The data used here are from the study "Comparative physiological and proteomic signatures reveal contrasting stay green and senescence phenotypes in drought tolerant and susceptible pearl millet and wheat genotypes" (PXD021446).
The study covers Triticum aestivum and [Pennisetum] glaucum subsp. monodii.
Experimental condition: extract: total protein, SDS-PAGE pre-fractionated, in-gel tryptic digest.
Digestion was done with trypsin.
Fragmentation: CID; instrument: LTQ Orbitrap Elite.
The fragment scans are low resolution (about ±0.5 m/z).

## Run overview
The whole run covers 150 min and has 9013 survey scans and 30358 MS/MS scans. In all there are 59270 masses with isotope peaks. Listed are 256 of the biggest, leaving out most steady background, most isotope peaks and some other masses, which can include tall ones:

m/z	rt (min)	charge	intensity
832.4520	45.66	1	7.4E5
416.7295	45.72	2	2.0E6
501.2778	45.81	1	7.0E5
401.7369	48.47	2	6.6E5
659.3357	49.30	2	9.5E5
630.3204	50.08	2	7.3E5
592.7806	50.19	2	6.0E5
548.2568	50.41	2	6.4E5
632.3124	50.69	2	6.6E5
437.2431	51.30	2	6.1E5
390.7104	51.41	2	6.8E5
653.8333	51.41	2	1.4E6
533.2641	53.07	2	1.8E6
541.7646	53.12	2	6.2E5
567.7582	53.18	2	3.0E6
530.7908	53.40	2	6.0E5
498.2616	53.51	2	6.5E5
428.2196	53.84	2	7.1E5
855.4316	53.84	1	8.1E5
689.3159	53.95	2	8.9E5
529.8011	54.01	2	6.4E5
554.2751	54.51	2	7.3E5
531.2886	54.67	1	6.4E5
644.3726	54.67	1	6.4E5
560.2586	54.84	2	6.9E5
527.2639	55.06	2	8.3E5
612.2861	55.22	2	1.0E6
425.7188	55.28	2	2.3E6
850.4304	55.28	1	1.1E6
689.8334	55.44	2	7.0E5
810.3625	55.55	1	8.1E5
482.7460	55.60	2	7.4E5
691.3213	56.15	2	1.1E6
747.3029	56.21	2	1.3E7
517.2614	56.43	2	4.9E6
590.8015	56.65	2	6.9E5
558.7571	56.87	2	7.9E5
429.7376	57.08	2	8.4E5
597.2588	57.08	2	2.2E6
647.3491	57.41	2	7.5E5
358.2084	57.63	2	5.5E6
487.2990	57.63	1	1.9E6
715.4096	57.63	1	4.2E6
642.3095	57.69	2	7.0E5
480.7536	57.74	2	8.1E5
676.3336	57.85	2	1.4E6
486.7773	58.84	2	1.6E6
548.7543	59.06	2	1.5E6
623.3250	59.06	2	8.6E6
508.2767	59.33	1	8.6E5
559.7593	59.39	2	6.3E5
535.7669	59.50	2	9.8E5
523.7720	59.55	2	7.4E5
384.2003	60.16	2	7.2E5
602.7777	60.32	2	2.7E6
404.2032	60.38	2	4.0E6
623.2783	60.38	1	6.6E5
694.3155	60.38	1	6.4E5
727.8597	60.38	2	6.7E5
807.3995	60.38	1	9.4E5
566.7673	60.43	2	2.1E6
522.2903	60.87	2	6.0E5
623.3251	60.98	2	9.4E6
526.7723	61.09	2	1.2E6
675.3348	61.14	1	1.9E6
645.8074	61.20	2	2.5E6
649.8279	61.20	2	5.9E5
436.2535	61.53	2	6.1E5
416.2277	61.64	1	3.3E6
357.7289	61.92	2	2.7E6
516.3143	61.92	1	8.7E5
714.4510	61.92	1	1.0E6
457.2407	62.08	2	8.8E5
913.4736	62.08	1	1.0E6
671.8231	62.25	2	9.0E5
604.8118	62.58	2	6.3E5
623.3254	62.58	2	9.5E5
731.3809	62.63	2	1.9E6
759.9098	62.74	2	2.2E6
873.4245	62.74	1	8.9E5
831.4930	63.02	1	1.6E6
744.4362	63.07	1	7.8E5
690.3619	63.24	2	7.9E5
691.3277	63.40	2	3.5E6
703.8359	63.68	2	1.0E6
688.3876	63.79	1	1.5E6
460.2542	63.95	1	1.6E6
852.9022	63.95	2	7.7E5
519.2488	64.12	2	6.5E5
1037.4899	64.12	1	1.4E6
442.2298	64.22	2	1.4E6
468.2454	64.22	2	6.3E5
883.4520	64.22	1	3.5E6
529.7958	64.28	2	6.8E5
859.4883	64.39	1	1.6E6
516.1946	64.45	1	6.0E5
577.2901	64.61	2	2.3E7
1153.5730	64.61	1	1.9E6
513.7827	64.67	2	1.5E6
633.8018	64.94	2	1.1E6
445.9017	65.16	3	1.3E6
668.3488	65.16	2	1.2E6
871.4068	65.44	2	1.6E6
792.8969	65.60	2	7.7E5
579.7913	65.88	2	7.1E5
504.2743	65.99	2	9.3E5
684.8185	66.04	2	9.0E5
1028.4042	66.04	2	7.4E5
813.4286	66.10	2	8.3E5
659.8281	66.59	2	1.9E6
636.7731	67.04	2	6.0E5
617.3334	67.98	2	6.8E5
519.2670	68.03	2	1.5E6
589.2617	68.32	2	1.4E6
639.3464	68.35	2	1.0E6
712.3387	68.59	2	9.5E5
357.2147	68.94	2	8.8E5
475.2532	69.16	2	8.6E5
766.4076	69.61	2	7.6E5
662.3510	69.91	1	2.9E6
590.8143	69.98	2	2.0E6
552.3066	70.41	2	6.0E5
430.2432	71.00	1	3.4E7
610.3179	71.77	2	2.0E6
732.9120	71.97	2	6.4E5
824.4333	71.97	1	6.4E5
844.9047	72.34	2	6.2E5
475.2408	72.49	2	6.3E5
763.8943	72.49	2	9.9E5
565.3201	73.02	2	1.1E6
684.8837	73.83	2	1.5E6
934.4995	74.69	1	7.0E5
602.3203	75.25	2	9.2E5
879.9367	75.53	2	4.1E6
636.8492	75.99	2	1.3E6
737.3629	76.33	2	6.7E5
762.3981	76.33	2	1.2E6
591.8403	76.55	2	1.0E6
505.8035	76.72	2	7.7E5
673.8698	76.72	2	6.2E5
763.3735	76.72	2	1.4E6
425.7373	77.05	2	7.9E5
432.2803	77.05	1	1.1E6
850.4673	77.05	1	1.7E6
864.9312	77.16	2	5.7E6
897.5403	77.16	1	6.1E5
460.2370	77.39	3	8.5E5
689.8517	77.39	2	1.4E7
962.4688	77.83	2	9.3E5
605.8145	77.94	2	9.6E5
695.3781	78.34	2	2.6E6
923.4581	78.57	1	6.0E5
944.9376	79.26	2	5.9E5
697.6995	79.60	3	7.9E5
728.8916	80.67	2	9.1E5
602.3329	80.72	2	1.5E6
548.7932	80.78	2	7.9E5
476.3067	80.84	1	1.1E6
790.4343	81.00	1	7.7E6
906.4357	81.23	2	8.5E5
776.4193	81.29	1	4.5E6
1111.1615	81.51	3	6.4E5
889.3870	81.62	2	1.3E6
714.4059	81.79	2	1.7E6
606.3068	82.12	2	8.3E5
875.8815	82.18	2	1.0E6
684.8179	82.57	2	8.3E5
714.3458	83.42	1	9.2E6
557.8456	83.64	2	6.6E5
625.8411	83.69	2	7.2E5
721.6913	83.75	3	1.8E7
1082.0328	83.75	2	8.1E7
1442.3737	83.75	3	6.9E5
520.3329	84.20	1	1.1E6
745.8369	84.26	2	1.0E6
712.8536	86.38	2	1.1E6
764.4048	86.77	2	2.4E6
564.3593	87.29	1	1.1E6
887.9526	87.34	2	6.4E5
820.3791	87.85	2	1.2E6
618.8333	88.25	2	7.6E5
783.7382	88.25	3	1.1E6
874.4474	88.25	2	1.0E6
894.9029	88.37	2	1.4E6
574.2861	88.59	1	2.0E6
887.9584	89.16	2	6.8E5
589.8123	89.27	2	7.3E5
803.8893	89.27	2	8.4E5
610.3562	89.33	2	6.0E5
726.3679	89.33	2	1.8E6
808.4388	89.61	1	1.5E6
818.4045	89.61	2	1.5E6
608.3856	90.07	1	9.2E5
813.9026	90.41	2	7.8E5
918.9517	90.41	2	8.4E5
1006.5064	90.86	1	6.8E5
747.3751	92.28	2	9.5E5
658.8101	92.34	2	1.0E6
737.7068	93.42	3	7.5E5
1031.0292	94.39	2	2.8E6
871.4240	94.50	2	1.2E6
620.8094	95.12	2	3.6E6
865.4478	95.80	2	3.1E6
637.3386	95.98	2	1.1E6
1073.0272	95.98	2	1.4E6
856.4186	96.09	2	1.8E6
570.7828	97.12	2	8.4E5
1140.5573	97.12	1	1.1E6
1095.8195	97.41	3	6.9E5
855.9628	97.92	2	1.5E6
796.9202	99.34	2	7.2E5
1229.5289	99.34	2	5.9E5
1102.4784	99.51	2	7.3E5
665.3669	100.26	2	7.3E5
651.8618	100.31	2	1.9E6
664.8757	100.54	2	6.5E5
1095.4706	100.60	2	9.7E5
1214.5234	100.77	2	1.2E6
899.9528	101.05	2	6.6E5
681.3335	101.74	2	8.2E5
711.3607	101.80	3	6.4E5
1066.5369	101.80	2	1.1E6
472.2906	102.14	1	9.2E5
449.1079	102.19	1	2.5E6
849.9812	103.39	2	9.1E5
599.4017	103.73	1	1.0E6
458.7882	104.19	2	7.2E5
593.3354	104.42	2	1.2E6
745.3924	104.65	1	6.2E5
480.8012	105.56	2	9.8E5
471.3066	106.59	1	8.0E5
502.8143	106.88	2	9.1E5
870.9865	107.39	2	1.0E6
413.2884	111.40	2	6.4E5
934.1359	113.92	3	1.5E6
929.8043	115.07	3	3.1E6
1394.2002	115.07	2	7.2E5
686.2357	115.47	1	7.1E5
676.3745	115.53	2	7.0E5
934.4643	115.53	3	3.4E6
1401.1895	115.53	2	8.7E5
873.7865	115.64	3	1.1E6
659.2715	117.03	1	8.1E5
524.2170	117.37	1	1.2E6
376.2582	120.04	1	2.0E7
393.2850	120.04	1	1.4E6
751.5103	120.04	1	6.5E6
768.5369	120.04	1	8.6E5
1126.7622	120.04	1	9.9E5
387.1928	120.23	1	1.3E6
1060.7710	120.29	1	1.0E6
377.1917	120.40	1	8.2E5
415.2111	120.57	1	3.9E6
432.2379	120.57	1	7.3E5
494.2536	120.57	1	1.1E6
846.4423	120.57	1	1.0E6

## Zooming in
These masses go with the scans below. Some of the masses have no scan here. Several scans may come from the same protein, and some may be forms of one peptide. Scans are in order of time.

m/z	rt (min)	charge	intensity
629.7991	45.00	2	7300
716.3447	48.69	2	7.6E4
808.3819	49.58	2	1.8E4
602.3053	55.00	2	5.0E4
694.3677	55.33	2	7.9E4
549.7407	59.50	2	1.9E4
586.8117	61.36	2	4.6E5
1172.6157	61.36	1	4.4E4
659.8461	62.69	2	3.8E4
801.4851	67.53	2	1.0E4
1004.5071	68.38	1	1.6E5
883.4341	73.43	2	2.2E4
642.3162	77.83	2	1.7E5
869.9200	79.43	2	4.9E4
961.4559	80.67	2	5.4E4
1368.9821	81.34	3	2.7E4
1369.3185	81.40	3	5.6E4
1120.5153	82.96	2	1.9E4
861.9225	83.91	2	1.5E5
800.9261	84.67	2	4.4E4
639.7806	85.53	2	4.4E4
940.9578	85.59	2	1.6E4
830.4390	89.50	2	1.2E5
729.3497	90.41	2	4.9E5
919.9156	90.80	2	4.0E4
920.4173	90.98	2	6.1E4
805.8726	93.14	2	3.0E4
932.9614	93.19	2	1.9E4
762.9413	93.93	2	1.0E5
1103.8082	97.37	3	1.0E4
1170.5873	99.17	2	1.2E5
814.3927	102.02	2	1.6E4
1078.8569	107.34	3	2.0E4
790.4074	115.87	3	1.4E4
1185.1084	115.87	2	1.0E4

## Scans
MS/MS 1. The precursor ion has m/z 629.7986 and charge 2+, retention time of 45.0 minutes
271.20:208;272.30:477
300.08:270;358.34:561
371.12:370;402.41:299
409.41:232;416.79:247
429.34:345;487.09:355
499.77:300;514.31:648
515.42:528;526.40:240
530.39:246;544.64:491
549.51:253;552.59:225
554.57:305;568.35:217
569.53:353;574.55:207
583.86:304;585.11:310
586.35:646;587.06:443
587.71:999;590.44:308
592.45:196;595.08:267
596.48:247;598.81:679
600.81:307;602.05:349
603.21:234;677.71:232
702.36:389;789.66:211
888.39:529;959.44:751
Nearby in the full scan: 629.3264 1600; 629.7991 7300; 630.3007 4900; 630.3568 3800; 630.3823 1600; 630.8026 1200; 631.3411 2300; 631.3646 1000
Best match: AVEAGEDSAAGPGK, high
Peak annotations: y4 358.34, y5 429.34, y7 587.06, y8 702.36, y10 888.39, y11 959.44, b3 300.08, b4 371.12, a3 272.30

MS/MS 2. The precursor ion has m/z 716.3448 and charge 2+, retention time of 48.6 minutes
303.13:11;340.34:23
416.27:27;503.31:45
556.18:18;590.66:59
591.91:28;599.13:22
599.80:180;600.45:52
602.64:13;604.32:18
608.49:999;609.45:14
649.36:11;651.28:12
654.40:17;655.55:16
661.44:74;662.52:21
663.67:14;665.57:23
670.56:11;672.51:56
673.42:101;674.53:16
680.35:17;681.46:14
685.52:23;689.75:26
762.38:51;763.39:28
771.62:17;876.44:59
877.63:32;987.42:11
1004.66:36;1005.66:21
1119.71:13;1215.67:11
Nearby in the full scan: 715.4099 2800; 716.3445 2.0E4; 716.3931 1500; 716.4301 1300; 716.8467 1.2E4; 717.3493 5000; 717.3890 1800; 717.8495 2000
Best match: TDPNQNTGTSLQR, high
Peak annotations: y2 303.13, y3 416.27, y4 503.31, y5 604.32, y6 661.44, y7 762.38, y8 876.44, y11(2+) 608.49, b5 556.18, y11-18(2+) or y11-17(2+) 599.80, y6 M+1 662.52, y7 M+1 763.39, y8 M+1 877.63

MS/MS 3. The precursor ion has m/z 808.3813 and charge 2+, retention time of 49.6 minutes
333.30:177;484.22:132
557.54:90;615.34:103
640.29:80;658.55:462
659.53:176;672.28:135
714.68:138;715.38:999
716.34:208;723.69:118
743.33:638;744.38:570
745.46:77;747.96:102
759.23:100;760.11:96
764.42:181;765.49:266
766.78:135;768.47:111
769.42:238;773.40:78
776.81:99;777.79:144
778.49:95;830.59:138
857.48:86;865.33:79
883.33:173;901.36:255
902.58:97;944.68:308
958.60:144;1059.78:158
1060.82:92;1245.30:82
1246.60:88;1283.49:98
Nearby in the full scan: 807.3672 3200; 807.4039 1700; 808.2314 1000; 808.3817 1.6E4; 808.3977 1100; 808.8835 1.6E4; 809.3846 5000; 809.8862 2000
Compared with scan 1, this peptide measures about 357.17 Da heavier. Moved by the same mass: scan 1's y4 to 715.38 (y7 here), y7 to 944.68 (y10 here), y8 to 1059.78 (y11 here).
Best match: AVEAGEDSAAGPGK[+43.0058]GEK, fairly high
Peak annotations: y3 333.30, y6 658.55, y7 715.38, y9 857.48, y10 944.68, y11 1059.78, y15(2+) 723.69, b6 557.54, b7 672.28, b9 830.59, b11 958.60, y15-18(2+) 714.68, y6 M+1 659.53, y7 M+1 716.34, y11 M+1 1060.82

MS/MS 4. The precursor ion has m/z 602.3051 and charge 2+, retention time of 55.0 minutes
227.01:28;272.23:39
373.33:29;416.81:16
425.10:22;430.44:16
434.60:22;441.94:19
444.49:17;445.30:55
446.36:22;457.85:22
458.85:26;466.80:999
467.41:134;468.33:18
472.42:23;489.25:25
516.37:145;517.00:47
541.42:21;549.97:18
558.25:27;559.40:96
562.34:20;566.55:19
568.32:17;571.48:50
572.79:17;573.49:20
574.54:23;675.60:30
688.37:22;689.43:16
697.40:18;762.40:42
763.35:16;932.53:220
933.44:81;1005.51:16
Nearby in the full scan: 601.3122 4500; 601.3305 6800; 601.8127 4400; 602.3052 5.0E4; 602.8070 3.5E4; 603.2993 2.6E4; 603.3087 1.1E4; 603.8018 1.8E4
Best match: TAVPM[+15.9949]DTVTPR, high
Peak annotations: y3 373.33, y4 472.42, y6 688.37, y8(2+) 466.80, b5 516.37, y8 or b9 932.53

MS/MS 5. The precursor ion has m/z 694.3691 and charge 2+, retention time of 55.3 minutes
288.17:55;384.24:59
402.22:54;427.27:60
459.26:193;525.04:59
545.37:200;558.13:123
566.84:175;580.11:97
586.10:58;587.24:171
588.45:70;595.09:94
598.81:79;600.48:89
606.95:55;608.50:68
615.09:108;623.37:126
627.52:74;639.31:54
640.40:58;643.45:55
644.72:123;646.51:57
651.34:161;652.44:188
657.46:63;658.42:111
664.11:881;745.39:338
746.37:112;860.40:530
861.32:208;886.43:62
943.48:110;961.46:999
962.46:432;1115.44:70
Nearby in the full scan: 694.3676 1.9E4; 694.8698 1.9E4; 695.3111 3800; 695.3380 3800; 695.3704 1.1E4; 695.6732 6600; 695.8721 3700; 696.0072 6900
Best match: [+43.0058]-VGVKTDASQGNIR, low or VGVK[+43.0058]TDASQGNIR, very low
These differ only in where the modification sits.
Peak annotations (first sequence): y2 288.17, y3 402.22, y4 459.26, y5 587.24, y7 745.39, y8 860.40, y9 961.46, y10(2+) 545.37, y11(2+) 595.09, y12(2+) 623.37, b4 427.27, b6 643.45, y3-18 384.24, y6-17 657.46, y9-18 943.48, y7 M+1 746.37, y8 M+1 861.32, y9 M+1 962.46

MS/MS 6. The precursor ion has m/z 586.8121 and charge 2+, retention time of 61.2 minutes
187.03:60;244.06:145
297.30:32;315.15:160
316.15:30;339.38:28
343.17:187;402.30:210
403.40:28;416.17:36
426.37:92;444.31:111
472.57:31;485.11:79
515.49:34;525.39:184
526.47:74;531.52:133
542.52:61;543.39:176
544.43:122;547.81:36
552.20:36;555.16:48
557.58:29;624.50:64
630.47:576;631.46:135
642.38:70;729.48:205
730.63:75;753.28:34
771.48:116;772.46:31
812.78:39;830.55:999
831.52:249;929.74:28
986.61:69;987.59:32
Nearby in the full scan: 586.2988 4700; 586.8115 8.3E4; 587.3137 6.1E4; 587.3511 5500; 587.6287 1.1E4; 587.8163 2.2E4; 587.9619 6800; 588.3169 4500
Best match: DAGVTVVESPAK, high
Peak annotations: y4 402.30, y5 531.52, y6 630.47, y7 729.48, y8 830.55, y9 929.74, y10 986.61, b2 187.03, b3 244.06, b4 343.17, b5 444.31, b6 543.39, b7 642.38, b8 771.48, y3-18 297.30, b5-18 426.37, b6-18 525.39, b7-18 624.50, y3 or a4 315.15, y4 M+1 403.40, b6-18 M+1 526.47, y6 M+1 631.46, y7 M+1 730.63, b8 M+1 772.46, y8 M+1 831.52, y10 M+1 987.59

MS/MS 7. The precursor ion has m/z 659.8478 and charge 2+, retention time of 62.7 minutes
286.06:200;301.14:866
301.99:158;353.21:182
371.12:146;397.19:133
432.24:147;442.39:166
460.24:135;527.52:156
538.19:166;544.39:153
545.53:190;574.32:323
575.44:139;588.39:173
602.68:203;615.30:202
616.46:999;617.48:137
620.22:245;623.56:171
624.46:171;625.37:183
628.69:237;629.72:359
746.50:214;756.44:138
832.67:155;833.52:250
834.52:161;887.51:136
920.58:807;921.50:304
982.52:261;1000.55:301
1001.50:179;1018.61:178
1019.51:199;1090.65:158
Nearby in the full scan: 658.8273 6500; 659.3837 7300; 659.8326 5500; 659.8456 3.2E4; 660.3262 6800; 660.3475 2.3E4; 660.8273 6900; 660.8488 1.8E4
Best match: LDGLSSTASSVPGK, high
Peak annotations: y3 301.14, y6 574.32, y8 746.50, y9 833.52, y10 920.58, y12 1090.65, b3 286.06, b11 1018.61, b11-18 1000.55, y6 M+1 575.44, y9 M+1 834.52, y10 M+1 921.50, b11-18 M+1 1001.50

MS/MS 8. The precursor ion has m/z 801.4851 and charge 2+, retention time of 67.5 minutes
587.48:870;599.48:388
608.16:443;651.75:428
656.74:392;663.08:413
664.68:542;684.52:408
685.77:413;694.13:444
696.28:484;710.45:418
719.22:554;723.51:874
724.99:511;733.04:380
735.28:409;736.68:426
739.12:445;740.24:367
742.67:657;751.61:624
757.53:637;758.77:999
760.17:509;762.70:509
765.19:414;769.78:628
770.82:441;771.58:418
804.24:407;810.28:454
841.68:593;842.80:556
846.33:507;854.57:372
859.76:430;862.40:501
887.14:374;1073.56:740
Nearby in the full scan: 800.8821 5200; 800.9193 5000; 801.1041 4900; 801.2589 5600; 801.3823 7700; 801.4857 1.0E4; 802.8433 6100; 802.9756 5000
Best match: unidentified

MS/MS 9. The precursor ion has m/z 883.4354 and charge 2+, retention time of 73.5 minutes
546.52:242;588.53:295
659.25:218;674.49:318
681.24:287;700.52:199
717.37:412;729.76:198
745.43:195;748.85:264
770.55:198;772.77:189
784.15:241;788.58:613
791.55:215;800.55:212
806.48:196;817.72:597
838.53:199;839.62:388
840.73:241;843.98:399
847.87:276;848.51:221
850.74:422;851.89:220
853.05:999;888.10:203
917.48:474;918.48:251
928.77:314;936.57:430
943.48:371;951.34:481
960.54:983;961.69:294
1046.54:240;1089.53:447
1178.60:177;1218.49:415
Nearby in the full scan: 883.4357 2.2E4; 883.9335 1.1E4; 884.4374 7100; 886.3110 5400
Best match: LLSAYEEGDAEEIK[+43.0058]R, fairly high
Peak annotations: y4 588.53, y5 717.37, y6 788.58, y8 960.54, y9 1089.53, y10 1218.49, b7 806.48, b11 1178.60, b6-18 659.25, y13(2+) or y6-18 770.55, y8 M+1 961.69

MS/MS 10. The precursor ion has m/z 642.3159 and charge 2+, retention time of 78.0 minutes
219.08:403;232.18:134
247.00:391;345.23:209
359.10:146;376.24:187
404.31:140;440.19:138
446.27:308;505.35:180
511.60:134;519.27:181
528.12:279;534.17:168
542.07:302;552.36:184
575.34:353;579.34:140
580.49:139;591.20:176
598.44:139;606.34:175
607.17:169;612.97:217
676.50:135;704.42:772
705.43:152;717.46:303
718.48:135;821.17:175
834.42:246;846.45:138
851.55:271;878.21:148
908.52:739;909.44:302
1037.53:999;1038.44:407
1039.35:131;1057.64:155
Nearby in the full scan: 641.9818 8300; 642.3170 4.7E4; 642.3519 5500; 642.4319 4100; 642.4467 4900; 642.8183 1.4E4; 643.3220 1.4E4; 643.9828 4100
Best match: FVEGFEETIGR, high
Peak annotations: y2 232.18, y3 345.23, y4 446.27, y5 575.34, y6 704.42, y7 851.55, y8 908.52, y9 1037.53, y9(2+) 519.27, b2 247.00, b3 376.24, y7-17 834.42, a2 219.08, a5 552.36, y6 M+1 705.43, y8 M+1 909.44, y9 M+1 1038.44

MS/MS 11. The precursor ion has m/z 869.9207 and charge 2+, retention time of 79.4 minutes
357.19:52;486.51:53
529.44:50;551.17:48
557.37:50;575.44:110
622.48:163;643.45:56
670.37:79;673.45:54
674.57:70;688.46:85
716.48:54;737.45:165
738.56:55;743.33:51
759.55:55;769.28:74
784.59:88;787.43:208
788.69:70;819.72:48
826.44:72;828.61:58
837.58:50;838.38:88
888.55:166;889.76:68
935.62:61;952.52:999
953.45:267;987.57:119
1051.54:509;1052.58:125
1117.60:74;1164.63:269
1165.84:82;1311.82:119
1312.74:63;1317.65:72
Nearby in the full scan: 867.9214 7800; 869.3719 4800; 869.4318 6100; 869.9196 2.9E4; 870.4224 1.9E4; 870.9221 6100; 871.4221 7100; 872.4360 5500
Best match: LGADAFLVSQDAEQM[+15.9949]K, medium or LGADAFLVSQDSEQMK, very low
More than one sequence is compatible with the scan.
Peak annotations (first sequence): y4 551.17, y5 622.48, y6 737.45, y8 952.52, y9 1051.54, y10 1164.63, y11 1311.82, b4 357.19, b6 575.44, b7 688.46, b8 787.43, b11 1117.60, b13 1317.65, b6-18 557.37, b7-18 670.37, a8 759.55, y6 M+1 738.56, y8 M+1 953.45, y9 M+1 1052.58, y11 M+1 1312.74

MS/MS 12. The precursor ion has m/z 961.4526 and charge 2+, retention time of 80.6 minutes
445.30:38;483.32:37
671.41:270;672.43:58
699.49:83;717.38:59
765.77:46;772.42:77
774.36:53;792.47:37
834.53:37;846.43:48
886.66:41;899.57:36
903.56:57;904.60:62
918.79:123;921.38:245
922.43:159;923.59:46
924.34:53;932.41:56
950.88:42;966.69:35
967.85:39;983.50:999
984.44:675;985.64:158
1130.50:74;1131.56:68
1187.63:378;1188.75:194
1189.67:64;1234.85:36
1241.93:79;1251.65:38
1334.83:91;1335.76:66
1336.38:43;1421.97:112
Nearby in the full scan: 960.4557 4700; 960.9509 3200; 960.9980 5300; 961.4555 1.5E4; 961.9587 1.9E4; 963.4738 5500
Best match: SIDGGASFGFPNTPEQAAR, high
Peak annotations: y4 445.30, y6 671.41, y7 772.42, y8 886.66, y9 983.50, y10 1130.50, y11 1187.63, y12 1334.83, b9 792.47, b13 1251.65, b8-18 717.38, b9-18 774.36, b10-18 921.38, y6 M+1 672.43, b10-18 M+1 922.43, y9 M+1 984.44, y11 M+1 1188.75, y12 M+1 1335.76

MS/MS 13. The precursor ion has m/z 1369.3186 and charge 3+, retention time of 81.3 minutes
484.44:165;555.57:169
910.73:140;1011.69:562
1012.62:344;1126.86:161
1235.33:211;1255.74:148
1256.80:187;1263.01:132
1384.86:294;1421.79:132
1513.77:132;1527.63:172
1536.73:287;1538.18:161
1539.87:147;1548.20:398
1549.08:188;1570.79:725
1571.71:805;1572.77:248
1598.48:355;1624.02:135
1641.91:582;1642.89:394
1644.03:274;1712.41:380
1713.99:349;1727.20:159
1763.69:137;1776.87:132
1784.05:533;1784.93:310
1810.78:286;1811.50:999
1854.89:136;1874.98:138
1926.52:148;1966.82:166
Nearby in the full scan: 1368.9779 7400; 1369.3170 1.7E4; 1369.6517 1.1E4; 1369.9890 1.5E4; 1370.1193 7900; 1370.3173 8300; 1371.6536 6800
Best match: ADK[+43.0058]EPVVERPVAEEEGEDSAAAAAAGEEEDTGAQVAPIVR, low
Peak annotations: y4 484.44, y5 555.57, y9 910.73, y10 1011.69, y12 1255.74, y13 1384.86, y14 1513.77, y15 1570.79, y16 1641.91, y18 1784.05, y19 1854.89, y32(2+) 1598.48, y34(2+) 1712.41, y36(2+) 1810.78, y37(2+) 1874.98, b30(2+) 1548.20, b34(2+) 1727.20, b39(2+) 1966.82, y16-18 1624.02, y11 or b21(2+) 1126.86, y10 M+1 1012.62, y15 M+1 1571.71, y16 M+1 1642.89, y18 M+1 1784.93

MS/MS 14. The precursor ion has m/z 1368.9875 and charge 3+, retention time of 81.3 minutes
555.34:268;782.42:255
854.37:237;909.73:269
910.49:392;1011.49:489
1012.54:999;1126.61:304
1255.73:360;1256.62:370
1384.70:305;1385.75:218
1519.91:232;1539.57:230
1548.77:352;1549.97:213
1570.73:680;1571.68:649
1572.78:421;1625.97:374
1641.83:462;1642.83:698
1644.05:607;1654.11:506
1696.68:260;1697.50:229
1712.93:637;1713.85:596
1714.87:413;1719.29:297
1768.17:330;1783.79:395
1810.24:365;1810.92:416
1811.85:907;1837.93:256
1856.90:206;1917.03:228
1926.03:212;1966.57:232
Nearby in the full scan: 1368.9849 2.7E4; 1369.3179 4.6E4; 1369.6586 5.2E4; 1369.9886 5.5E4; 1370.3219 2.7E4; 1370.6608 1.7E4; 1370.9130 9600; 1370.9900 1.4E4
Best match: [+42.0106]-ADKEPVVERPVAEEEGEDSAAAAAAGEEEDTGAQVAPIVR, fairly high
Peak annotations: y5 555.34, y7 782.42, y11 1126.61, y12 1255.73, y13 1384.70, y15 1570.73, y16 1641.83, y17 1712.93, y18 1783.79, y20 1926.03, y31(2+) 1519.91, y36(2+) 1810.24, y19-17 1837.93, b8 or y9 910.49, y10 or b18(2+) 1011.49, y13 M+1 1385.75, y15 M+1 1571.68, y17 M+1 1713.85

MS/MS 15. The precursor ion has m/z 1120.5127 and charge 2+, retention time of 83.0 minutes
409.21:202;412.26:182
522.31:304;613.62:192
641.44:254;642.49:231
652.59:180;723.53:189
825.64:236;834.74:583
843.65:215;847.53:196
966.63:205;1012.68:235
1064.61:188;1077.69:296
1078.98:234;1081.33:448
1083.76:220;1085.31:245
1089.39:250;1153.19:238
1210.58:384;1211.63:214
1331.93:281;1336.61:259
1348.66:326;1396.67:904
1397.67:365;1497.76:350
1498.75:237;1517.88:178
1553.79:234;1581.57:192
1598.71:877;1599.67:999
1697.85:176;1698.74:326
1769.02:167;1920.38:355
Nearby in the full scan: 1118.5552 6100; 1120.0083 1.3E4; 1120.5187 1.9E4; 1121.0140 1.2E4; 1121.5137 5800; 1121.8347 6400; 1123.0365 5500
Best match: LEEVAVTTGEEDEDSLLDM[+15.9949]K at M+1, high
Peak annotations: y3 409.21, y4 522.31, y8 966.63, y9 1081.33, y10 1210.58, y12 1396.67, y13 1497.76, y14 1598.71, y15 1697.85, y16 1769.02, b6 641.44, b8 843.65, b14 1517.88, y10 M+1 1211.63, y12 M+1 1397.67, y13 M+1 1498.75, y14 M+1 1599.67

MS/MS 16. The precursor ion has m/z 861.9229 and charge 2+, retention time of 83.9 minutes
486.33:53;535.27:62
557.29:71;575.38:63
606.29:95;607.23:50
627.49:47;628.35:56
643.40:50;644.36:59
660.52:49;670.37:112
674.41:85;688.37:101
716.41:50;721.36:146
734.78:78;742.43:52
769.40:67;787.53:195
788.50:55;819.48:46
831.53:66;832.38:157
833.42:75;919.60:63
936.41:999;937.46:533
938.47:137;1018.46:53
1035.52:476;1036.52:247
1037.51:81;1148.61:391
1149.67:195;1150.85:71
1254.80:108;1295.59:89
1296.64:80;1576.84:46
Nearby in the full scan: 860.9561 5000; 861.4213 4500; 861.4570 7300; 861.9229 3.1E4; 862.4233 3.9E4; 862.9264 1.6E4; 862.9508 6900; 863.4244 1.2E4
Best match: LGADAFLVSQDAEQMK, high
Peak annotations: y4 535.27, y5 606.29, y6 721.36, y8 936.41, y9 1035.52, y10 1148.61, y11 1295.59, b6 575.38, b7 688.37, b8 787.53, b15 1576.84, y7-18 831.53, y7-17 832.38, y9-17 1018.46, b6-18 557.29, b7-18 670.37, b8-18 769.40, a7 660.52, y5 M+1 607.23, b8 M+1 788.50, y7-17 M+1 833.42, y8 M+1 937.46, y9 M+1 1036.52, y10 M+1 1149.67, y11 M+1 1296.64

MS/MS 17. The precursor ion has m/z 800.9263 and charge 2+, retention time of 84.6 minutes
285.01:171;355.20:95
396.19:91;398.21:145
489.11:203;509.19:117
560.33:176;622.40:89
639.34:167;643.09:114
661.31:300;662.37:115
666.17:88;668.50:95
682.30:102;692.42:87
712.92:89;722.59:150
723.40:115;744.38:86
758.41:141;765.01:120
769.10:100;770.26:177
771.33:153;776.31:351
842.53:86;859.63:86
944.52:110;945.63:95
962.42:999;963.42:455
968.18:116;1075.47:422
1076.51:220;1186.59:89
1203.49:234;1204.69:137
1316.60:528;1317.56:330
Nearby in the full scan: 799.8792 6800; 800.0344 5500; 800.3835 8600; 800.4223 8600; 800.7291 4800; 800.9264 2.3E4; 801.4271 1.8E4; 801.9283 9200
Best match: VVKAQIWDTAGQER, high
Peak annotations: y4 489.11, y5 560.33, y6 661.31, y7 776.31, y8 962.42, y9 1075.47, y10 1203.49, b4 398.21, b6 639.34, y10-17 1186.59, b5-17 509.19, b6-17 622.40, y6 M+1 662.37, y8 M+1 963.42, y9 M+1 1076.51, y10 M+1 1204.69

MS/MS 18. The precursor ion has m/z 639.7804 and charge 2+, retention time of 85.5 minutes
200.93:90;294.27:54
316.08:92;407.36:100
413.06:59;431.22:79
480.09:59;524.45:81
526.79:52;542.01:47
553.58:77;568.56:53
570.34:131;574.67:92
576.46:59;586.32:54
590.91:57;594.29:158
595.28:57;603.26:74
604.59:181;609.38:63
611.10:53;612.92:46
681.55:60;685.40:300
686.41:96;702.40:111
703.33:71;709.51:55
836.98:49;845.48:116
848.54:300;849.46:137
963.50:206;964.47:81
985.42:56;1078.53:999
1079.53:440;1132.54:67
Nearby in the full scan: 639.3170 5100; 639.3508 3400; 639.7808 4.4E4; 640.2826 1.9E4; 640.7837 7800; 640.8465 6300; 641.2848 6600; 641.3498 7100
Best match: AEDDYDYLFK, high
Peak annotations: y2 294.27, y3 407.36, y4 570.34, y5 685.40, y6 848.54, y7 963.50, y8 1078.53, y9(2+) 604.59, b3 316.08, b4 431.22, b5 594.29, b8 985.42, b9 1132.54, b4-18 413.06, b5 M+1 595.28, y5 M+1 686.41, y6 M+1 849.46, y7 M+1 964.47, y8 M+1 1079.53

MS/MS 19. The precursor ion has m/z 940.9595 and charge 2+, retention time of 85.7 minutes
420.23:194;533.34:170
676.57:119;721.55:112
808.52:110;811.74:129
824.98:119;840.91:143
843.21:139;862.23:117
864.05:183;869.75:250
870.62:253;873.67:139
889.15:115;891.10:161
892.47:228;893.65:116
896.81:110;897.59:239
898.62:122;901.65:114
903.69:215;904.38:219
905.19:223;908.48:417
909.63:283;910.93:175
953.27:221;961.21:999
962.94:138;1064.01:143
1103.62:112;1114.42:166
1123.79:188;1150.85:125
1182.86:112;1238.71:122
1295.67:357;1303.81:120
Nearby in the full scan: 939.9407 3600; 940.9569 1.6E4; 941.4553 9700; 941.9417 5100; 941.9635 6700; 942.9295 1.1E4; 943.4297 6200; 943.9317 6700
Best match: ELMIVGDGM[+15.9949]DATVITGSR, fairly high
Peak annotations: y4 420.23, y5 533.34, y11 1123.79, y12 1238.71, y13 1295.67

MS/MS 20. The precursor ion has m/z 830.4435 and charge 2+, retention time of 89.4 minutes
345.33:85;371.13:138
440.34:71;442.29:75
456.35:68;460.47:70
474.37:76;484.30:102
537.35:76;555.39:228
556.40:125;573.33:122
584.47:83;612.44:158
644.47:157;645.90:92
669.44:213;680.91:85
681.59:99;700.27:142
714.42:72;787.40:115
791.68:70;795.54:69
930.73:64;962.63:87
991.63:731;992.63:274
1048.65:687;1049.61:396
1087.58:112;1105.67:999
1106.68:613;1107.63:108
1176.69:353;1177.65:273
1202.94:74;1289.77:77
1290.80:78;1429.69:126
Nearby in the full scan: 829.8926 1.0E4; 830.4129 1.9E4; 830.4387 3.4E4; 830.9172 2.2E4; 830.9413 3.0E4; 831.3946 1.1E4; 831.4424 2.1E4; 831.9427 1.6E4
Best match: DAIALAGGPSYAVELGR, fairly high
Peak annotations: y3 345.33, y4 474.37, y5 573.33, y6 644.47, y9 991.63, y10 1048.65, y11 1105.67, y12 1176.69, y13 1289.77, y14(2+) 680.91, b4 371.13, b5 484.30, b6 555.39, b7 612.44, b8 669.44, b12 1087.58, b6-18 537.35, a7 584.47, y9 M+1 992.63, y10 M+1 1049.61, y11 M+1 1106.68, y12 M+1 1177.65, y13 M+1 1290.80

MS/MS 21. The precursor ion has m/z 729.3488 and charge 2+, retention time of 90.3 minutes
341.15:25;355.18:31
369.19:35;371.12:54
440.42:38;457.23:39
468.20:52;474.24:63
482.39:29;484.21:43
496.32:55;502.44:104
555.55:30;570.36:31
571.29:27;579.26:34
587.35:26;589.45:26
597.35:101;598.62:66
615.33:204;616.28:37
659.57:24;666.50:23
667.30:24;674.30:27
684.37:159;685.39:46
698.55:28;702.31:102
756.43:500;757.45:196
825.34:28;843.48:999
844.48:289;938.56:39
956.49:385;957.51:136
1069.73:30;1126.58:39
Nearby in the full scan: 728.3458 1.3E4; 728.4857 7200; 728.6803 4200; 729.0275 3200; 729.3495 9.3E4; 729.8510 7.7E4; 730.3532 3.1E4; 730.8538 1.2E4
Best match: DESGLLSPYSFSR, high
Peak annotations: y4 496.32, y6 756.43, y7 843.48, y8 956.49, y9 1069.73, y10 1126.58, b5 502.44, b6 615.33, b7 702.31, y7-18 825.34, y8-18 938.56, b4-18 371.12, b5-18 484.21, b6-18 597.35, b7-18 684.37, a5 474.24, a6 587.35, b6 M+1 616.28, b7-18 M+1 685.39, y6 M+1 757.45, y7 M+1 844.48, y8 M+1 957.51

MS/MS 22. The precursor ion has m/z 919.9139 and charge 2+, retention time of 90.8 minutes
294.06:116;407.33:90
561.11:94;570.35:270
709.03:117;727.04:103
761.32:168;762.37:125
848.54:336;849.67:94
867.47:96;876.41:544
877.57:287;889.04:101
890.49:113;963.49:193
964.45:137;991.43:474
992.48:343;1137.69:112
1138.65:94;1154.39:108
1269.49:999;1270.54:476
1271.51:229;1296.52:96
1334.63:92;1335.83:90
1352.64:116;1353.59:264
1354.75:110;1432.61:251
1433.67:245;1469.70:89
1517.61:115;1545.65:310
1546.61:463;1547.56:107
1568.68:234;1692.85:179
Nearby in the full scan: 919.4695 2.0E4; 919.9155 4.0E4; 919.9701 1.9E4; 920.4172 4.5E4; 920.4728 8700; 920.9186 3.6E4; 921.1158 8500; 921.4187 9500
Against scan 18, this peptide measures about 560.27 Da heavier. The peaks in common include scan 18's y2, y3, y4, y6 and y7. Moved by the same mass: that scan's b3 to 876.41 (b8 here), b4 to 991.43 (b9 here), b5 to 1154.39 (b10 here), b8 to 1545.65 (b13 here), b9 to 1692.85 (b14 here).
Best match: [+42.0106]-AAGYRAEDDYDYLFK, high
Peak annotations: y2 294.06, y3 407.33, y4 570.35, y6 848.54, y7 963.49, b7 761.32, b8 876.41, b9 991.43, b10 1154.39, b11 1269.49, b12 1432.61, b13 1545.65, b14 1692.85, y11-18(2+) 709.03, y6 M+1 849.67, b8 M+1 877.57, y7 M+1 964.45, b9 M+1 992.48, b11 M+1 1270.54, b12 M+1 1433.67

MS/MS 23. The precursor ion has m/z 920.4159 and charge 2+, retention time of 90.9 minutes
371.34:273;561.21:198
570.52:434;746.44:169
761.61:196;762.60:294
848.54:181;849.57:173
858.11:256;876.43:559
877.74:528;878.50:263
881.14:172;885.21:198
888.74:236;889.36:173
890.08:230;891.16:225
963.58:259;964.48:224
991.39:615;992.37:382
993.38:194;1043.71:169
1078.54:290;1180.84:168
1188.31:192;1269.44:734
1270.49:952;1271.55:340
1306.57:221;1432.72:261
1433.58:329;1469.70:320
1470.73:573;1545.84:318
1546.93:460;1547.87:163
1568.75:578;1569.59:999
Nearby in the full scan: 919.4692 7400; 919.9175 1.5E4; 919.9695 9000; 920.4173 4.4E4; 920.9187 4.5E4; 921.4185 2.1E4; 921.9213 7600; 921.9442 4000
Best match: no reliable match

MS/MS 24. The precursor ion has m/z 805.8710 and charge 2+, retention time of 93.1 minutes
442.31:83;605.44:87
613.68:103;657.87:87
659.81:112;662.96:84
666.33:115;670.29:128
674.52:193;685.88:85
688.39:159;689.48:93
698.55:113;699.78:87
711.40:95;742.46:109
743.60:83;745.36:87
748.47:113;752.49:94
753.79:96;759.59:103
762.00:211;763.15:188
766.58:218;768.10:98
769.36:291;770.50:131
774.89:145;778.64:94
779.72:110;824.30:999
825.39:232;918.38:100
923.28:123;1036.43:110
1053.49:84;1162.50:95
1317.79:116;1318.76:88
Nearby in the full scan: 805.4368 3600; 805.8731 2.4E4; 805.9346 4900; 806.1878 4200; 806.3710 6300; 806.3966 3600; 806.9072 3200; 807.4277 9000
Against scan 16, the neutral mass is about 112.10 Da lighter. Recurring here: scan 16's b7. Shifted by that mass: scan 16's y8 to 824.30 (y7 here), y9 to 923.28 (y8 here), y10 to 1036.43 (y9 here).
Best match: LGADAFLVSQDAEQM[+15.9949], fairly high
Peak annotations: y7 824.30, y8 923.28, y9 1036.43, b7 688.39, b7-18 670.29, b8-18 769.36, b7 M+1 689.48, b8-18 M+1 770.50, y7 M+1 825.39

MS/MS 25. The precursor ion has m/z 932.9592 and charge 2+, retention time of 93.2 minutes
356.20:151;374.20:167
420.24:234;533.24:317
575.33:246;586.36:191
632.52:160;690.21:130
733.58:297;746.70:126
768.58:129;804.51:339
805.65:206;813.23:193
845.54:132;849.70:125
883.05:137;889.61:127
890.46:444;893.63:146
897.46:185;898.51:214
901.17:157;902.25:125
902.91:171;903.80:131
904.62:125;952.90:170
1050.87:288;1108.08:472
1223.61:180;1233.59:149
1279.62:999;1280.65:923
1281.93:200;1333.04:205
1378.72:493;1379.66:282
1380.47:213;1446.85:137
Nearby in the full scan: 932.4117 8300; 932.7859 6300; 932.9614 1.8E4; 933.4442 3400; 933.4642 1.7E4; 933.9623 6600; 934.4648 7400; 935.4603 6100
Compared with scan 19, the neutral mass is about 16.00 Da lighter. Recurring here: that scan's y4 and y5. Shifted by that mass: that scan's y13 to 1279.62.
Best match: ELMIVGDGMDATVITGSR, high
Peak annotations: y4 420.24, y5 533.24, y6 632.52, y7 733.58, y8 804.51, y13 1279.62, y14 1378.72, y14(2+) 690.21, y15(2+) 746.70, b3 374.20, b5 586.36, b12 1233.59, b3-18 356.20, y8 M+1 805.65, y13 M+1 1280.65, y14 M+1 1379.66

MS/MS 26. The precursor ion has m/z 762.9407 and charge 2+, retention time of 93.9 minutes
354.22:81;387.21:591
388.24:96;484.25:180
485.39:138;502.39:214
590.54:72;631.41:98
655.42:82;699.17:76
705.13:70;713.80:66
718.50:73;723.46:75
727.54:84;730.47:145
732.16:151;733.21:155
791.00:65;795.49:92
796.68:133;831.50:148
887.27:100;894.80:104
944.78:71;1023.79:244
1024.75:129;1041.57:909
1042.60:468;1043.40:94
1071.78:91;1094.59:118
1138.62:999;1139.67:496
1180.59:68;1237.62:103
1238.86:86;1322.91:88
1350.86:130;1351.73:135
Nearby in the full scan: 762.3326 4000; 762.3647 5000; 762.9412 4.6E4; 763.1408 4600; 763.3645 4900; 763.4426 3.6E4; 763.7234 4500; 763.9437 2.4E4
Best match: [+42.0106]-ATLRPLTVEDVLR, high
Peak annotations: y3 387.21, y4 502.39, y5 631.41, y6 730.47, y7 831.50, y8 944.78, y9 1041.57, b4 484.25, b7 795.49, b8 894.80, b9 1023.79, b10 1138.62, b11 1237.62, b12 1350.86, y10-17 1180.59, y10-18(2+) 590.54, y3 M+1 388.24, b9 M+1 1024.75, y9 M+1 1042.60, b10 M+1 1139.67, b12 M+1 1351.73

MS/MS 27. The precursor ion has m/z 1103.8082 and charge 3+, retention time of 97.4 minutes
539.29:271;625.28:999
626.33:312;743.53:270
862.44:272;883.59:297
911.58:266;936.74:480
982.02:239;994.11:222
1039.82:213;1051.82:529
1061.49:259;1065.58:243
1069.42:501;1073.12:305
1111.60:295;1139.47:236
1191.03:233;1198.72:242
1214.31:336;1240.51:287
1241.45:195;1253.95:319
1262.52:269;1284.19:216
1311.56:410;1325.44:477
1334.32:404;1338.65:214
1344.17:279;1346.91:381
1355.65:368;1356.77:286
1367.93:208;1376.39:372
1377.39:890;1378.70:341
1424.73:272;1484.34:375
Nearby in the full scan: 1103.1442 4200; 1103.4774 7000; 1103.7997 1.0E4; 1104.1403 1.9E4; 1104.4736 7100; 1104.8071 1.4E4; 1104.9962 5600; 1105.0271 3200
Best match: not identified

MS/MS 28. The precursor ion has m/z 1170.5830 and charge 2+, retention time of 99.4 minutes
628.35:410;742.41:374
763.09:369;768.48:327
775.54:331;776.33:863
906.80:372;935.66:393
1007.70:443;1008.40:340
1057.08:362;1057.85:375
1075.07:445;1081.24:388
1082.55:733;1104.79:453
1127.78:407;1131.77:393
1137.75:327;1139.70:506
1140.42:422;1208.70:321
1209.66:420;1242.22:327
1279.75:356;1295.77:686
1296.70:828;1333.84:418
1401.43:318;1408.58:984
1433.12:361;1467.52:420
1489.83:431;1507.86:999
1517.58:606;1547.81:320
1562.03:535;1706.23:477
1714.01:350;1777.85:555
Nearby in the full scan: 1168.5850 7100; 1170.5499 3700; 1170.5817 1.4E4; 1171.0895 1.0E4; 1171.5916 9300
Best match: unknown

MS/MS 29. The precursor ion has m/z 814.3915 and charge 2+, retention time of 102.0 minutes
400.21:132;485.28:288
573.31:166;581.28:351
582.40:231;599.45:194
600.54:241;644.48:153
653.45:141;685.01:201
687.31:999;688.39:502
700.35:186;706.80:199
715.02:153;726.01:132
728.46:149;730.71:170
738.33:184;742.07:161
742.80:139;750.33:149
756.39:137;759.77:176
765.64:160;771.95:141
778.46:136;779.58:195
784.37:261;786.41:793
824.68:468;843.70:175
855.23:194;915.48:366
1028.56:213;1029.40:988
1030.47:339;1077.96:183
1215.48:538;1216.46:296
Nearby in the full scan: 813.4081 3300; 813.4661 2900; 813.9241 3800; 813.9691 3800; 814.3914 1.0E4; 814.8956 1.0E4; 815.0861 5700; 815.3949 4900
Best match: ELGLWNEVSDFYR, high
Peak annotations: y3 485.28, y5 687.31, y6 786.41, y7 915.48, y8 1029.40, y9 1215.48, b5 599.45, b9 1028.56, b5-18 581.28, y5 M+1 688.39, y8 M+1 1030.47, y9 M+1 1216.46

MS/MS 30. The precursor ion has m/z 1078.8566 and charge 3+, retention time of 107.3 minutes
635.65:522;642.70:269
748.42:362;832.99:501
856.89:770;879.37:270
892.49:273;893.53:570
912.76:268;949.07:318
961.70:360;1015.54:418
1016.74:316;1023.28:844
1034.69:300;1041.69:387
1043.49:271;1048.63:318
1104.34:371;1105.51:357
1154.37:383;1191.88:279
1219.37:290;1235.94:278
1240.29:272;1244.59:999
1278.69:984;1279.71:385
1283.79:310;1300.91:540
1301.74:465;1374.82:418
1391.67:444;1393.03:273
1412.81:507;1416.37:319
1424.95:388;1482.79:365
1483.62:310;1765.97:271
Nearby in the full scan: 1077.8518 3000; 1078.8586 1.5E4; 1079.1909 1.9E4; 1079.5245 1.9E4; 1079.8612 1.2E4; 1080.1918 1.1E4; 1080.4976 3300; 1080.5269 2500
Best match: AFDNQYFK[+43.0058]NLQGGM[+15.9949]GLLSSDQLLFTDPR, very low or [+43.0058]-AFDNQYFKNLQGGM[+15.9949]GLLSSDQLLFTDPR, very low
These differ only in where the modification sits.
Peak annotations (first sequence): y6 748.42, y9 1104.34, y10 1191.88, y11 1278.69, y12 1391.67, y16 1765.97, y22(3+) 832.99, b10(2+) 642.70, b11 1412.81, b23(2+) 1300.91, b25(2+) 1424.95, b22-17(2+) 1235.94, y11 M+1 1279.71

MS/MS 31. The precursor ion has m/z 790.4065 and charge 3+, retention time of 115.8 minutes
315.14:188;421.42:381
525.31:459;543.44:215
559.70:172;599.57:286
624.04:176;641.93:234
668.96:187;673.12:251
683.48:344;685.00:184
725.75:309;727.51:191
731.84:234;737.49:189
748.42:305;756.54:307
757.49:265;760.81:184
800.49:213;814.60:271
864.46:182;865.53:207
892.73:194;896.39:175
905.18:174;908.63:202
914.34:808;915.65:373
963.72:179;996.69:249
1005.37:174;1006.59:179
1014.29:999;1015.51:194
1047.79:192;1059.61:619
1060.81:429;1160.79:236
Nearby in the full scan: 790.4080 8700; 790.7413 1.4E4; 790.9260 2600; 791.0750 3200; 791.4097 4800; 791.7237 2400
Best match: DAGVTVVESPAK[+43.0058]IGSTMFELFK, very low
Peak annotations: y5 683.48, y6 814.60, y7 915.65, y9 1059.61, y13(2+) 756.54, y15(2+) 864.46, y16(2+) 914.34, y17(2+) 963.72, y18(2+) 1014.29, b6 543.44, b12(2+) 599.57, y16-18(2+) 905.18, y18-18(2+) 1005.37, b6-18 525.31, b18-18(2+) 908.63, y9 M+1 1060.81

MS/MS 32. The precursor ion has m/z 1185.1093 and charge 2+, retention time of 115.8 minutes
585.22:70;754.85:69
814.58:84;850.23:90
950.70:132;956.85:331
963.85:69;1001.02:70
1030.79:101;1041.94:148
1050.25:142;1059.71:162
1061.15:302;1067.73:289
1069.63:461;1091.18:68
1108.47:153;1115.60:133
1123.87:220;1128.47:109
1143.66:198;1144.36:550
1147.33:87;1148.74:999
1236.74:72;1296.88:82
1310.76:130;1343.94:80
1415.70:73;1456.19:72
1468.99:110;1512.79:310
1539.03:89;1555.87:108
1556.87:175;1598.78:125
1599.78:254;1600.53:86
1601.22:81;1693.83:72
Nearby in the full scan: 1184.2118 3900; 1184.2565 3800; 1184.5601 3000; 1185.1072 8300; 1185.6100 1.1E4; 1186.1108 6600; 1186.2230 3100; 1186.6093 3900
Best match: [+43.0058]-DAGVTVVESPAKIGSTMFELFK, very low or DAGVTVVESPAK[+43.0058]IGSTMFELFK, very low
These differ only in where the modification sits.
Peak annotations (first sequence): y9 1059.71, y13 1468.99, b11 1069.63, b13 1310.76, y6 or b8 814.58, y14 or b16 1555.87

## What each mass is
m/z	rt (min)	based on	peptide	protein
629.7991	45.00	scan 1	AVEAGEDSAAGPGK	Uncharacterized protein (A0A9R1LXD9)
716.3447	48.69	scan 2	TDPNQNTGTSLQR	Pectinesterase (A0A9R1F8K7)
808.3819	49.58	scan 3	AVEAGEDSAAGPGK[+43.0058]GEK	Uncharacterized protein (A0A9R1LXD9)
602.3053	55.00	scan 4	TAVPM[+15.9949]DTVTPR	Peroxidase (A0A9R1ESJ2)
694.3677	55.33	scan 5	[+43.0058]-VGVKTDASQGNIR (site uncertain)	Peroxidase (A0A9R1ESJ2)
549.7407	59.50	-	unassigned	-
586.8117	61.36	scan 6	DAGVTVVESPAK	Succinate--CoA ligase [ADP-forming] subunit alpha, mitochondrial (A0A9R1JF17)
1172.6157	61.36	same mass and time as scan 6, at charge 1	DAGVTVVESPAK	Succinate--CoA ligase [ADP-forming] subunit alpha, mitochondrial (A0A9R1JF17)
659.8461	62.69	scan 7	LDGLSSTASSVPGK	Peroxidase (A0A9R1ESJ2)
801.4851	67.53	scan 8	unassigned	-
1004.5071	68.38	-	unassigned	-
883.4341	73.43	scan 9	LLSAYEEGDAEEIK[+43.0058]R	Gamma-soluble NSF attachment protein (A0A9R1JI93)
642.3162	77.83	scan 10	FVEGFEETIGR	Phospholipase D (A0A9R1M8U9)
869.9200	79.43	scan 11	LGADAFLVSQDAEQM[+15.9949]K (uncertain)	cinnamyl-alcohol dehydrogenase (A0A3B6LM09), if the peptide is right
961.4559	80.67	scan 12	SIDGGASFGFPNTPEQAAR	Phospholipase D (A0A9R1M8U9)
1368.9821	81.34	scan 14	[+42.0106]-ADKEPVVERPVAEEEGEDSAAAAAAGEEEDTGAQVAPIVR	RanBD1 domain-containing protein (W4ZLP9)
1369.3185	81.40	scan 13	ADK[+43.0058]EPVVERPVAEEEGEDSAAAAAAGEEEDTGAQVAPIVR (only a guess)	RanBD1 domain-containing protein (W4ZLP9), if the peptide is right
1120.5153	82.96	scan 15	LEEVAVTTGEEDEDSLLDM[+15.9949]K at M+1	RanBD1 domain-containing protein (W4ZLP9)
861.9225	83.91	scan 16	LGADAFLVSQDAEQMK	cinnamyl-alcohol dehydrogenase (A0A3B6LM09)
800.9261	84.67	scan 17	VVKAQIWDTAGQER	Uncharacterized protein (A0A9R1LXD9)
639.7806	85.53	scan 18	AEDDYDYLFK	Uncharacterized protein (A0A9R1LXD9)
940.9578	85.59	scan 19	ELMIVGDGM[+15.9949]DATVITGSR	Pectinesterase (A0A9R1F8K7)
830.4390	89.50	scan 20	DAIALAGGPSYAVELGR	Peroxidase (A0A9R1ESJ2)
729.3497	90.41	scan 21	DESGLLSPYSFSR	cinnamyl-alcohol dehydrogenase (A0A3B6LM09)
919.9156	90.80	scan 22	[+42.0106]-AAGYRAEDDYDYLFK	Uncharacterized protein (A0A9R1LXD9)
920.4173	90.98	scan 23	unassigned	-
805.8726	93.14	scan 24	LGADAFLVSQDAEQM[+15.9949]	cinnamyl-alcohol dehydrogenase (A0A3B6LM09)
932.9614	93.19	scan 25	ELMIVGDGMDATVITGSR	Pectinesterase (A0A9R1F8K7)
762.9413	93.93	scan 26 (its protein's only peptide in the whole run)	[+42.0106]-ATLRPLTVEDVLR	Uncharacterized protein (A0A3B6IS20) (rests on one peptide)
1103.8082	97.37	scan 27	unassigned	-
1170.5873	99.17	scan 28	unassigned	-
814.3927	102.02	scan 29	ELGLWNEVSDFYR	Gamma-soluble NSF attachment protein (A0A9R1JI93)
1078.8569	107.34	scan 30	AFDNQYFK[+43.0058]NLQGGM[+15.9949]GLLSSDQLLFTDPR (only a guess)	Peroxidase (A0A9R1ESJ2), if the peptide is right
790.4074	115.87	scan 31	DAGVTVVESPAK[+43.0058]IGSTMFELFK (only a guess)	Succinate--CoA ligase [ADP-forming] subunit alpha, mitochondrial (A0A9R1JF17), if the peptide is right
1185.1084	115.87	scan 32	[+43.0058]-DAGVTVVESPAKIGSTMFELFK (only a guess)	Succinate--CoA ligase [ADP-forming] subunit alpha, mitochondrial (A0A9R1JF17), if the peptide is right

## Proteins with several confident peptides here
- Scans 1, 3, 17, 18 and 22: 5 peptides of Uncharacterized protein (CFC21_098616, A0A9R1LXD9, Triticum aestivum). These scans cover residues 2-16, 62-75 and 183-199 of its 217 residues.
- Scans 2, 19 and 25: 2 peptides of Pectinesterase (CFC21_036549, A0A9R1F8K7, Triticum aestivum). These scans cover residues 286-303 and 419-431 of its 547 residues.
- Scans 4, 5, 7 and 20: 4 peptides of Peroxidase (CAMPLR22A2D_LOCUS2567, A0A9R1ESJ2, Triticum aestivum). These scans cover residues 133-163, 237-247 and 304-316 of its 323 residues. Scan 30 may belong here too.
- Scans 9 and 29: 2 peptides of Gamma-soluble NSF attachment protein (CAMPLR22A2D_LOCUS4603, A0A9R1JI93, Triticum aestivum). These scans cover residues 86-98 and 237-251 of its 298 residues.
- Scans 10 and 12: 2 peptides of Phospholipase D (CFC21_103911, A0A9R1M8U9, Triticum aestivum). These scans cover residues 68-78 and 509-527 of its 851 residues.
- Scans 14 and 15: 2 peptides of RanBD1 domain-containing protein (LOC123052691, W4ZLP9, Triticum aestivum). These scans cover residues 2-61 of its 222 residues. Scan 13 may belong here too.
- Scans 16, 21 and 24: 3 peptides of cinnamyl-alcohol dehydrogenase (LOC123111911, A0A3B6LM09, Triticum aestivum). These scans cover residues 14-26 and 221-236 of its 356 residues. Scan 11 may belong here too.